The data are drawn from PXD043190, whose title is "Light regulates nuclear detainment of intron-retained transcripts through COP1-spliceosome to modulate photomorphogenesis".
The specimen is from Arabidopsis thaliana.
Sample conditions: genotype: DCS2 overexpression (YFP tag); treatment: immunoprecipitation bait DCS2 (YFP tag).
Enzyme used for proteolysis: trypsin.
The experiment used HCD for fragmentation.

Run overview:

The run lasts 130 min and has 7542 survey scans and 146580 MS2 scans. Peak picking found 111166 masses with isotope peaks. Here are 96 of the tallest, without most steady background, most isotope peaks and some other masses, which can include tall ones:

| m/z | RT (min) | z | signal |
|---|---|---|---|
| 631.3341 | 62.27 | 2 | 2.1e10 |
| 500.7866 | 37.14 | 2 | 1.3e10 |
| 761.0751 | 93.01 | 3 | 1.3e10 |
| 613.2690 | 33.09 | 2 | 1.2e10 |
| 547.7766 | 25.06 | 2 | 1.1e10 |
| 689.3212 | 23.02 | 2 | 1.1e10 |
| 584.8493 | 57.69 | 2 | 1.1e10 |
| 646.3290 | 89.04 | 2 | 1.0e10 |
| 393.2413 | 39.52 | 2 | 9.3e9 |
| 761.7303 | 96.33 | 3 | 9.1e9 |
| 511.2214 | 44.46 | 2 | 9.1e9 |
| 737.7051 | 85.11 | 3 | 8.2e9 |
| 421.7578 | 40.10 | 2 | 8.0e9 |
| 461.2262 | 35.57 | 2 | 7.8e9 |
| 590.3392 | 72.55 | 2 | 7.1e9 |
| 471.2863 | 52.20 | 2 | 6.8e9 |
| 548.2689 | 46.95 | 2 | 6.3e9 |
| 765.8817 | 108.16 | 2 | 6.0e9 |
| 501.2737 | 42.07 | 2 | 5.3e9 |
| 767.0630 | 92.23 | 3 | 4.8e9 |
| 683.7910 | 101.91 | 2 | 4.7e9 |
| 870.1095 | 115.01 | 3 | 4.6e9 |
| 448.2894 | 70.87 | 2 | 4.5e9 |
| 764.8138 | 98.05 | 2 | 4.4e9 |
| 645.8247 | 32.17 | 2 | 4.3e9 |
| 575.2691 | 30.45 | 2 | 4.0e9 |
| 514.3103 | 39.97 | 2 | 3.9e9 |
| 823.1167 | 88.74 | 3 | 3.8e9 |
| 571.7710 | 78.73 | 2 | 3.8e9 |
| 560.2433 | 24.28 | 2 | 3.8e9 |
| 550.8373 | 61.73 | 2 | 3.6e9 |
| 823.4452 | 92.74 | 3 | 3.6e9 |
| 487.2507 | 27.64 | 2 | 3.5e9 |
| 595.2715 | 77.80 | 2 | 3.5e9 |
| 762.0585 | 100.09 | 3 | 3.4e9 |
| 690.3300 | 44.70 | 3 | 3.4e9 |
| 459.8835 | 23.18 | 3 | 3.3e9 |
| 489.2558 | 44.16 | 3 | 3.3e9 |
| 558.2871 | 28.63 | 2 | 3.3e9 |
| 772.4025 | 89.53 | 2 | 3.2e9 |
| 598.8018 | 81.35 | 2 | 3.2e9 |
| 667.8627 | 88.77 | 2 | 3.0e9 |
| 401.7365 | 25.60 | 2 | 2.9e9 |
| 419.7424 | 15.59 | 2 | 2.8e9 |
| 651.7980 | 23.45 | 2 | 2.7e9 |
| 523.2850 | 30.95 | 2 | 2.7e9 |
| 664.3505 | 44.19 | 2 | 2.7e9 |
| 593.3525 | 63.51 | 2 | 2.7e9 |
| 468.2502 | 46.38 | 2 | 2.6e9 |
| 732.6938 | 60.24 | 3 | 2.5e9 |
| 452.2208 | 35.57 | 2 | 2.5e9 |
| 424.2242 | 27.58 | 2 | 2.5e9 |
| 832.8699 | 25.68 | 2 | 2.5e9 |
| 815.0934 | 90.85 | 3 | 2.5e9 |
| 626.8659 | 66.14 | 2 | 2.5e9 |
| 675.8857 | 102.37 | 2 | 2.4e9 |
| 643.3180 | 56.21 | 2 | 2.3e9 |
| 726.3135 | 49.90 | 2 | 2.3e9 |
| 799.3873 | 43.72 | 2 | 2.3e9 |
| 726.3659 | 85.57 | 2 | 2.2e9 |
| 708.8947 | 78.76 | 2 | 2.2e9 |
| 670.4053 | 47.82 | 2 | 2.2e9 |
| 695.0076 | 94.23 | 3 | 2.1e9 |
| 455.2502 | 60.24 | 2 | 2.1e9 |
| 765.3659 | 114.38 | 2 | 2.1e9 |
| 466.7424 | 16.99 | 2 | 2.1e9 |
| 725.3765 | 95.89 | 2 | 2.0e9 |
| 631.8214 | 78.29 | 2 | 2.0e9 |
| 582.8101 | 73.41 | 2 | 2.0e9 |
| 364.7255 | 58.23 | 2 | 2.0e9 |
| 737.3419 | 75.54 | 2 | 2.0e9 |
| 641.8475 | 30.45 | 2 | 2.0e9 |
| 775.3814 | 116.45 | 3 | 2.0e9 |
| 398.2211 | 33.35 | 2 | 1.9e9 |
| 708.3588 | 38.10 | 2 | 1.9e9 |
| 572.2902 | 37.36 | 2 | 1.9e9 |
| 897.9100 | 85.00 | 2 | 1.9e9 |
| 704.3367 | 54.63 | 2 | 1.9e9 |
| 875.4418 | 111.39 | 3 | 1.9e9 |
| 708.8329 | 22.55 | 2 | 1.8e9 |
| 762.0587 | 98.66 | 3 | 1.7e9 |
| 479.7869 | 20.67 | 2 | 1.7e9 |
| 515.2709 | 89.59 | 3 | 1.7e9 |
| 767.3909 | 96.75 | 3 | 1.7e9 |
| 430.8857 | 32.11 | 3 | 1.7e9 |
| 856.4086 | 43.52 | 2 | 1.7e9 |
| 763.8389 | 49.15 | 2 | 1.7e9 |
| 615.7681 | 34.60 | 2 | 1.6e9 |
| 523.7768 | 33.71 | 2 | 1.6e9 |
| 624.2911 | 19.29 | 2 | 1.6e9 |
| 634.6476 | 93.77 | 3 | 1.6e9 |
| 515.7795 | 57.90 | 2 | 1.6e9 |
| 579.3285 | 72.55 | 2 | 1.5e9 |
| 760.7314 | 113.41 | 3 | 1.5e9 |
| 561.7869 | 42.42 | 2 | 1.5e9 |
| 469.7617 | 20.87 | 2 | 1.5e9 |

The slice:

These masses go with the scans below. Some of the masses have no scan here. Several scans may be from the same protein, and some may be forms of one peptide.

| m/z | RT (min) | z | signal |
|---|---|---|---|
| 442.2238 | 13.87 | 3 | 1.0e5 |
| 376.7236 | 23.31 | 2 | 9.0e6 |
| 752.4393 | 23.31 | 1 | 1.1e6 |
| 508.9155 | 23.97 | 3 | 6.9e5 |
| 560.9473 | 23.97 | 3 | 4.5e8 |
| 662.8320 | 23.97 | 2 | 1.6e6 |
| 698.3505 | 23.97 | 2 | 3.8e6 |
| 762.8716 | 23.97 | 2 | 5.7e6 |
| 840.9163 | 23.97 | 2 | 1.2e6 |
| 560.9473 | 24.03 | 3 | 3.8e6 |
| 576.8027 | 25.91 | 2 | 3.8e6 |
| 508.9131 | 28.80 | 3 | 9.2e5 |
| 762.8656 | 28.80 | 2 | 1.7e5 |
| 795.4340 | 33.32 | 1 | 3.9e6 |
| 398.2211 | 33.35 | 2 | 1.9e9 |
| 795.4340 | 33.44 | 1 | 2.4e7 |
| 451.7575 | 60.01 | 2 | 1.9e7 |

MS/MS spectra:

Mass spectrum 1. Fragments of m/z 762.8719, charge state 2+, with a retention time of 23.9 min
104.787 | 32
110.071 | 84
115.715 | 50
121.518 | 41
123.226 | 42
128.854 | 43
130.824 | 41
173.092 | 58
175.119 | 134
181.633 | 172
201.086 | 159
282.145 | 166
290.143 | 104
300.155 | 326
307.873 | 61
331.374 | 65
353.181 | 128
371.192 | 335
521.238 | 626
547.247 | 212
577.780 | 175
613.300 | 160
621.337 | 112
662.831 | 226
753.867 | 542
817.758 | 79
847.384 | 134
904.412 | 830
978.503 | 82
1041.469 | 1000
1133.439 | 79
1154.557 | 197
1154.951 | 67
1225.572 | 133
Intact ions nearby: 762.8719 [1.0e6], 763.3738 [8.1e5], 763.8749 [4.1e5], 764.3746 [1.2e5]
Suggested sequence: EAVAIHGGKDQEDR
Match probability: 0.99
Explained peaks: 1041.47 = y9, 904.41 = y8, 521.24 = y9 2+, 753.87 = parent-H2O 2+, 371.19 = b4, 300.16 = b3, 662.83 = y12 2+, 547.25 = y4, 1154.56 = y10, 577.78 = y10 2+, 282.15 = b3-H2O, 613.30 = y11 2+, 201.09 = b2, 175.12 = y1, 847.38 = y7, 353.18 = b4-H2O, 621.34 = b6, 290.14 = y2, 110.07 = imm H, 978.50 = b10, 173.09 = a2

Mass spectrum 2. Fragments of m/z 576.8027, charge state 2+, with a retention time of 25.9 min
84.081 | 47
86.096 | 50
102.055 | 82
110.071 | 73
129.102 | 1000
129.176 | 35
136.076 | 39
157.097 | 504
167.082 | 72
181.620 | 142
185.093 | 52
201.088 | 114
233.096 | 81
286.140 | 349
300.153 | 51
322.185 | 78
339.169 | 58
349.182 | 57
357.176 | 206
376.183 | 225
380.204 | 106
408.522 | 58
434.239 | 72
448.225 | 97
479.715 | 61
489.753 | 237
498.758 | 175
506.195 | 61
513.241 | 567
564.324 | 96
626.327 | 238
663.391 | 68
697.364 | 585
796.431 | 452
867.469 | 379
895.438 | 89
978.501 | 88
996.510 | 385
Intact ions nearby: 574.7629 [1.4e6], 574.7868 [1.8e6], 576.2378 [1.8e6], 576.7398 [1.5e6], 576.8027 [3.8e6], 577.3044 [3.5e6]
Suggested sequence: GVEAVAIHGGKD
Match probability: 0.99
Explained peaks: 129.10 = a2, 697.36 = y7, 513.24 = y5, 157.10 = b2, 796.43 = y8, 996.51 = y10, 867.47 = y9, 286.14 = b3, 626.33 = y6, 489.75 = y10-H2O 2+, 376.18 = y4, 357.18 = b4, 498.76 = y10 2+, 201.09 = int(EA), 380.20 = int(HGGK), 978.50 = y10-H2O, 102.06 = imm E, 322.19 = int(AIH), 110.07 = imm H, 434.24 = y9 2+, 339.17 = b4-H2O, 349.18 = y7 2+, 300.15 = int(VEA), 86.10 = imm L/I, 84.08 = imm K-NH3

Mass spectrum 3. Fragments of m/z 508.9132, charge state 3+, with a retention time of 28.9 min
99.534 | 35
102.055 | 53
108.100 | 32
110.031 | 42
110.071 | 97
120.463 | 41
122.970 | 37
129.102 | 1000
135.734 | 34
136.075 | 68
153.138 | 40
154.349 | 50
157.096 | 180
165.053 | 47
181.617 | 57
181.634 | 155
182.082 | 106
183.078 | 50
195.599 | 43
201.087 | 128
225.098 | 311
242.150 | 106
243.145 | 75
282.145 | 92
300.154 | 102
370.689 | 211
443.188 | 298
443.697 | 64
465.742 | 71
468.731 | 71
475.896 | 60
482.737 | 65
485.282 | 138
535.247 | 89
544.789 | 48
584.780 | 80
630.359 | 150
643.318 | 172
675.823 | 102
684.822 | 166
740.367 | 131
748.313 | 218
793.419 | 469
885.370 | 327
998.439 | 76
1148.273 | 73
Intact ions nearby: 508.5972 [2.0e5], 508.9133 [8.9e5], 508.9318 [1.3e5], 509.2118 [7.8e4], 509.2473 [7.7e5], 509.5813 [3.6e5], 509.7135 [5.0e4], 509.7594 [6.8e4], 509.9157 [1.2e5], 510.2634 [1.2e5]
Against scan 2, the neutral mass is about 372.13 Da heavier. Recurring here: that scan's b2. Shifted by that mass, divided by the ion's charge: scan 2's y4 to 748.31 (y7 here), y5 to 885.37 (y8 here), y6 to 998.44 (y9 here), y7 2+ to 535.25 (y10 2+ here), y10 2+ to 684.82 (y13 2+ here).
Suggested sequence: GVEAVAIHGGKDQED
Match probability: 0.90
Explained peaks: 129.10 = a2, 885.37 = y8, 443.19 = y8 2+, 748.31 = y7, 157.10 = b2, 684.82 = y13 2+, 201.09 = int(EA), 242.15 = int(AVA), 300.15 = int(VEA), 675.82 = y13-H2O 2+, 110.07 = imm H, 282.15 = int(VEA-H2O), 535.25 = y10 2+, 584.78 = y11 2+, 998.44 = y9, 243.15 = int(GGK), 102.06 = imm E, 183.08 = int(EA-H2O)

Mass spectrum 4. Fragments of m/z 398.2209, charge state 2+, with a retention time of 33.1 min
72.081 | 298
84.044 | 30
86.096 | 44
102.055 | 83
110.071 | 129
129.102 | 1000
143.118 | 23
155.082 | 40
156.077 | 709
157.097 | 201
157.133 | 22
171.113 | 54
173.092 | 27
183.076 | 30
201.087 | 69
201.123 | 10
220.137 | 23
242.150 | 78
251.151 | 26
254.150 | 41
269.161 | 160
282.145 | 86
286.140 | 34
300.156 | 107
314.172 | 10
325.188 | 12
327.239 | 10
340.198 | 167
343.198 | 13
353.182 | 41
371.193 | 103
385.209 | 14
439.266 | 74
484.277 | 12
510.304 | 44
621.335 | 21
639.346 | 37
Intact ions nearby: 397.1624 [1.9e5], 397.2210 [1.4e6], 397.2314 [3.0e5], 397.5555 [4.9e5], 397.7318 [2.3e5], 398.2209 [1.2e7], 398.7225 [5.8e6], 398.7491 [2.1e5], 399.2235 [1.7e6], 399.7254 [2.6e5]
Against scan 2, this peptide measures about 357.16 Da lighter. Shared peaks include that scan's b2 and b3. Shifted by that mass: scan 2's y5 to 156.08 (y1 here), y6 to 269.16 (y2 here), y7 to 340.20 (y3 here), y8 to 439.27 (y4 here), y9 to 510.30 (y5 here).
Suggested sequence: GVEAVAIH
Match probability: 0.99
Explained peaks: 129.10 = a2, 156.08 = y1, 72.08 = imm V, 157.10 = b2, 340.20 = y3, 269.16 = y2, 110.07 = imm H, 300.16 = int(VEA), 371.19 = int(EAVA), 282.15 = int(VEA-H2O), 102.06 = imm E, 242.15 = int(AVA), 439.27 = y4, 201.09 = int(EA), 171.11 = int(AV), 510.30 = y5, 86.10 = imm L/I, 639.35 = y6, 286.14 = b3, 84.04 = imm E-H2O, 183.08 = int(EA-H2O), 173.09 = int(EA-CO), 251.15 = y2-H2O, 220.14 = y4 2+, 143.12 = int(AV-CO), 621.34 = y6-H2O

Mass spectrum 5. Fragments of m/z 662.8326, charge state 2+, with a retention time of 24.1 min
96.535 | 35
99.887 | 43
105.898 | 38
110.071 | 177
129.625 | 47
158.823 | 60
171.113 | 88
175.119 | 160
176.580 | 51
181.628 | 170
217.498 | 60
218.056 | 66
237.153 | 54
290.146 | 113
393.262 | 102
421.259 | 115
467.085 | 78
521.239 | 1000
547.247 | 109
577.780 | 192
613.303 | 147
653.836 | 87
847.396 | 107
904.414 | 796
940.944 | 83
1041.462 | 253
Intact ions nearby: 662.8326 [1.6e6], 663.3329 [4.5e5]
Compared with scan 1, this peptide measures about 200.08 Da lighter. The two peak together, so the shorter may have broken off the longer in the ion source. Shared peaks include that scan's y2, y4, y7, y8, y9, y9 2+, y10 2+ and y11 2+. Shifted by that mass: that scan's b4 to 171.11 (b2 here), b6 to 421.26 (b4 here).
Suggested sequence: VAIHGGKDQEDR
Match probability: 0.99
Explained peaks: 521.24 = y9 2+, 904.41 = y8, 1041.46 = y9, 577.78 = y10 2+, 110.07 = imm H, 175.12 = y1, 613.30 = y11 2+, 421.26 = b4, 290.15 = y2, 547.25 = y4, 847.40 = y7, 393.26 = a4, 171.11 = b2, 653.84 = parent-H2O 2+

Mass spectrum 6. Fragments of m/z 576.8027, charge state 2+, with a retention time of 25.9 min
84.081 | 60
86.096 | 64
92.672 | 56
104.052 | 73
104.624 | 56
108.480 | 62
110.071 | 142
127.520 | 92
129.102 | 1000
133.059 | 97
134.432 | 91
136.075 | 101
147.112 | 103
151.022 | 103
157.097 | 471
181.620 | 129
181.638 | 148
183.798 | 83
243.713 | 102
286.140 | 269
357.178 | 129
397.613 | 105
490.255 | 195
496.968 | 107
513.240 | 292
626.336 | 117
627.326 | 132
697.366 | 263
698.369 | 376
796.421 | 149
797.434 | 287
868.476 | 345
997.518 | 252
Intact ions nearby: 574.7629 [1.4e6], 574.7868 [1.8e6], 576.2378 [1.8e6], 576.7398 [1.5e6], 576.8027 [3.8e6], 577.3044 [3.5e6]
The same precursor as scan 2 and at about the same time. The peaks in common include scan 2's b2, b3, b4, y5, y6, y7 and y8.
Suggested sequence: GVEAVAIHGGKD
Match probability: 0.99
Explained peaks: 129.10 = a2, 157.10 = b2, 513.24 = y5, 286.14 = b3, 697.37 = y7, 490.26 = y10-NH3 2+, 796.42 = y8, 110.07 = imm H, 357.18 = b4, 626.34 = y6, 86.10 = imm L/I, 84.08 = imm K-NH3

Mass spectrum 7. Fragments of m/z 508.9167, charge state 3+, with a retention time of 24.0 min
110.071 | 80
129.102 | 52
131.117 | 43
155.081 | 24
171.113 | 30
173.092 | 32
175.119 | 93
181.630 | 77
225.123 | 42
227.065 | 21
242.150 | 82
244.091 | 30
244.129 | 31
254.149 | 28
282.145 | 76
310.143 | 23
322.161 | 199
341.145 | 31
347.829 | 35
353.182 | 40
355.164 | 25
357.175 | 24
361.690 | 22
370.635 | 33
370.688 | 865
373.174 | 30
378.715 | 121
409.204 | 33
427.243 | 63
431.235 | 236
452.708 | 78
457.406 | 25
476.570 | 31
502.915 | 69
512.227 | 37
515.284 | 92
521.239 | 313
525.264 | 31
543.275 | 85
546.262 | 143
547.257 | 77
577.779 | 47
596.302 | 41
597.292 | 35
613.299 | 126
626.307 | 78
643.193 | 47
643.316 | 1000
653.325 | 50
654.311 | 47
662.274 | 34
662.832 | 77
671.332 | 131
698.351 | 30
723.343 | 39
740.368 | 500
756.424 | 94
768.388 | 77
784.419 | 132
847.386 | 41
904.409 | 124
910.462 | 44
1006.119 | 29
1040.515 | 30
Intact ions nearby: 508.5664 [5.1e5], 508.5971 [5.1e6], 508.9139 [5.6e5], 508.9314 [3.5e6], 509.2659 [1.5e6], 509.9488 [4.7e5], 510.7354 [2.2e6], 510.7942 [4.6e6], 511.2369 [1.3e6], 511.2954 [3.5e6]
The same neutral mass as scan 1, at another charge and at about the same time. The peaks in common include that scan's y1, y7, y8, y9 2+, y10 2+, y11 2+ and y12 2+.
Suggested sequence: EAVAIHGGKDQEDR
Match probability: 0.99
Explained peaks: 521.24 = y9 2+, 613.30 = y11 2+, 904.41 = y8, 175.12 = y1, 242.15 = int(AVA), 110.07 = imm H, 452.71 = y8 2+, 662.83 = y12 2+, 282.15 = b3-H2O, 502.92 = parent-H2O 3+, 577.78 = y10 2+, 847.39 = y7, 353.18 = b4-H2O, 512.23 = y9-H2O 2+, 662.27 = y5, 409.20 = y11 3+, 173.09 = a2, 698.35 = y13 2+

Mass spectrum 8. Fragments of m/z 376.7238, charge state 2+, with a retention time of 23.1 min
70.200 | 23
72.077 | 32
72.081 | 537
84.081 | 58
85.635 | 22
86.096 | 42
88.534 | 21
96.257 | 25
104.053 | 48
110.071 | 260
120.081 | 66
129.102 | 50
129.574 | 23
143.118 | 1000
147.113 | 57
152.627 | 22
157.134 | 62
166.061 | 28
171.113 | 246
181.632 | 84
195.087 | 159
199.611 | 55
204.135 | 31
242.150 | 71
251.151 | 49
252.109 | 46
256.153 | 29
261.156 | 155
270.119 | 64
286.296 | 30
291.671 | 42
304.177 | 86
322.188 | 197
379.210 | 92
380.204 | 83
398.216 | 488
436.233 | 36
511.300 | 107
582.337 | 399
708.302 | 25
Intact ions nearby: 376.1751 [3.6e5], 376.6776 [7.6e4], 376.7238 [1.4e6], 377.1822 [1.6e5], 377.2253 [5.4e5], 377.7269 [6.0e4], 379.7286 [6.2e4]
Suggested sequence: AVAIHGGK
Match probability: 0.99
Explained peaks: 143.12 = a2, 72.08 = imm V, 398.22 = y4, 582.34 = y6, 110.07 = imm H, 171.11 = b2, 322.19 = int(AIH), 195.09 = int(HG), 261.16 = y3, 511.30 = y5, 379.21 = int(AIHG), 380.20 = y4-H2O, 242.15 = b3, 84.08 = imm K-NH3, 147.11 = y1, 199.61 = y4 2+, 129.10 = y1-H2O, 251.15 = int(IH), 252.11 = int(HGG), 86.10 = imm L/I, 291.67 = y6 2+, 204.14 = y2, 256.15 = y5 2+

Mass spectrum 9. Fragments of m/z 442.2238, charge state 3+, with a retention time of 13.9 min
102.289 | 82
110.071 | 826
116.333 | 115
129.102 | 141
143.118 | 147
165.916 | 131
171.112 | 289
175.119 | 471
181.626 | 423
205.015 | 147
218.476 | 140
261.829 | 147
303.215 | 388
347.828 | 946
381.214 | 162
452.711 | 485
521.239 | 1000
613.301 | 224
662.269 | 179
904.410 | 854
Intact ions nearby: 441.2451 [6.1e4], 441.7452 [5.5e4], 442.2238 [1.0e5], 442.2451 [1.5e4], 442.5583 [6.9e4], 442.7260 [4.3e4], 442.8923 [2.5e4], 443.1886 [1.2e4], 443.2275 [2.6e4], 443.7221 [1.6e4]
Same neutral mass as scan 5, in a different charge state, but 10 min earlier. Recurring here: that scan's b2, y1, y8, y9 2+ and y11 2+.
Suggested sequence: VAIHGGKDQEDR
Match probability: 0.99
Explained peaks: 521.24 = y9 2+, 347.83 = y9 3+, 904.41 = y8, 110.07 = imm H, 452.71 = y8 2+, 175.12 = y1, 171.11 = b2, 613.30 = y11 2+, 662.27 = y5, 143.12 = a2

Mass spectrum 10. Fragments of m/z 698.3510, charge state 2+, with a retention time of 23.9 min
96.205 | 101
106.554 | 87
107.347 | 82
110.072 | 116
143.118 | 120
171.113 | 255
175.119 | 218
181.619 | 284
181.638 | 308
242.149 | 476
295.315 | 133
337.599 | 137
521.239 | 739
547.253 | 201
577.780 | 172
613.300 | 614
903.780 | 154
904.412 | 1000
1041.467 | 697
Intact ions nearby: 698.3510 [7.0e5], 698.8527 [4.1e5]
Against scan 5, this peptide measures about 71.04 Da heavier. The two peak together, so the shorter may have broken off the longer in the ion source. The peaks in common include that scan's y1, y8, y9, y9 2+, y10 2+ and y11 2+. Moved by the same mass: that scan's b2 to 242.15 (b3 here).
Suggested sequence: AVAIHGGKDQEDR
Match probability: 0.99
Explained peaks: 904.41 = y8, 521.24 = y9 2+, 1041.47 = y9, 613.30 = y11 2+, 242.15 = b3, 171.11 = b2, 175.12 = y1, 577.78 = y10 2+, 143.12 = a2, 110.07 = imm H

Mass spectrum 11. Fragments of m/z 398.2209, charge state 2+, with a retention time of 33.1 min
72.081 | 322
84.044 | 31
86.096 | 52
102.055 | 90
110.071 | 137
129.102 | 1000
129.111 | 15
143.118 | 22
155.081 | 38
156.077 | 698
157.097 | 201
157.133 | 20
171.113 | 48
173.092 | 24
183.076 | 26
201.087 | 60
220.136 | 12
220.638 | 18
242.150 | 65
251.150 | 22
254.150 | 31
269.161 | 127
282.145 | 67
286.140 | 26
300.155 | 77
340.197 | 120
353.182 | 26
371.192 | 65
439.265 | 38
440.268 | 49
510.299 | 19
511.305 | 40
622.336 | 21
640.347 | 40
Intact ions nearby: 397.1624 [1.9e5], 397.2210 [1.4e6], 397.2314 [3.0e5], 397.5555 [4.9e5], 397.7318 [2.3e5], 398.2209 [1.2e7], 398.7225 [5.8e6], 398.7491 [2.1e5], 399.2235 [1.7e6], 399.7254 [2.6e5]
Same precursor as scan 4 and at about the same time. Shared peaks include that scan's b2, b3, y1, y2, y3, y4, y4 2+ and y5.
Suggested sequence: GVEAVAIH
Match probability: 0.99
Explained peaks: 129.10 = a2, 156.08 = y1, 72.08 = imm V, 157.10 = b2, 110.07 = imm H, 269.16 = y2, 340.20 = y3, 102.06 = imm E, 300.16 = int(VEA), 282.15 = int(VEA-H2O), 371.19 = int(EAVA), 242.15 = int(AVA), 201.09 = int(EA), 86.10 = imm L/I, 171.11 = int(AV), 439.27 = y4, 84.04 = imm E-H2O, 286.14 = b3, 183.08 = int(EA-H2O), 173.09 = int(EA-CO), 143.12 = int(AV-CO), 251.15 = y2-H2O, 510.30 = y5, 220.14 = y4 2+

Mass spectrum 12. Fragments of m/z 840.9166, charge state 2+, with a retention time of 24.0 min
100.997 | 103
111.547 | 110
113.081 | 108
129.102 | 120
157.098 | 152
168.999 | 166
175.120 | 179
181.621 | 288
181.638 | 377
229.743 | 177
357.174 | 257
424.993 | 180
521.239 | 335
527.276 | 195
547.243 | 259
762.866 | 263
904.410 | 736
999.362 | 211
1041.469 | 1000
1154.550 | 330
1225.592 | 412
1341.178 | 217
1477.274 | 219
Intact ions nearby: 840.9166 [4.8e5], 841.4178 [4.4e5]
Relative to scan 1, the neutral mass is about 156.09 Da heavier. The two peak together, so the shorter may have broken off the longer in the ion source. Recurring here: that scan's y1, y4, y8, y9, y9 2+ and y10. Moved by the same mass: that scan's b2 to 357.17 (b4 here), b4 to 527.28 (b6 here).
Suggested sequence: GVEAVAIHGGKDQEDR
Match probability: 0.99
Explained peaks: 1041.47 = y9, 904.41 = y8, 1225.59 = y11, 521.24 = y9 2+, 1154.55 = y10, 762.87 = y14 2+, 547.24 = y4, 357.17 = b4, 527.28 = b6, 175.12 = y1, 157.10 = b2, 129.10 = a2

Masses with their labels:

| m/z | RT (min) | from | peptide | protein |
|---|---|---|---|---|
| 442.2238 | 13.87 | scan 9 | VAIHGGKDQEDR | RH35 (or a close relative) |
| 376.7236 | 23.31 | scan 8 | AVAIHGGK | RH35 (or a close relative) |
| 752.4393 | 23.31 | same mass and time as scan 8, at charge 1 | AVAIHGGK | RH35 (or a close relative) |
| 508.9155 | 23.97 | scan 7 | EAVAIHGGKDQEDR | RH35 (or a close relative) |
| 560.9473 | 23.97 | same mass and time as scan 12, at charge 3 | GVEAVAIHGGKDQEDR | RH35 (or a close relative) |
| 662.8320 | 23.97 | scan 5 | VAIHGGKDQEDR | RH35 (or a close relative) |
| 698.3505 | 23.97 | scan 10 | AVAIHGGKDQEDR | RH35 (or a close relative) |
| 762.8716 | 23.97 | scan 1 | EAVAIHGGKDQEDR | RH35 (or a close relative) |
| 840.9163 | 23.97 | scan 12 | GVEAVAIHGGKDQEDR | RH35 (or a close relative) |
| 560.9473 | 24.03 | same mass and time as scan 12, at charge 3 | GVEAVAIHGGKDQEDR | RH35 (or a close relative) |
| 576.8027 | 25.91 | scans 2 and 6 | GVEAVAIHGGKD | RH35 (or a close relative) |
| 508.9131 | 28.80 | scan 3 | GVEAVAIHGGKDQED | RH35 (or a close relative) |
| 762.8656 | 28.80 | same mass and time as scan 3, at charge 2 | GVEAVAIHGGKDQED | RH35 (or a close relative) |
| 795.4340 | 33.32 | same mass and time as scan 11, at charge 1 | GVEAVAIH | RH35 (or a close relative) |
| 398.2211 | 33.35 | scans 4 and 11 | GVEAVAIH | RH35 (or a close relative) |
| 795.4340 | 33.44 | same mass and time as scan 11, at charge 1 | GVEAVAIH | RH35 (or a close relative) |
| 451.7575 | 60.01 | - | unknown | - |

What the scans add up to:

- Scans 1, 2, 3, 4, 5, 6, 7, 8, 9, 10, 11 and 12: 8 peptides of DEAD-box ATP-dependent RNA helicase 35 (RH35, Q9LU46). These scans cover residues 421-436 of its 591 residues. Each could also come from a close relative.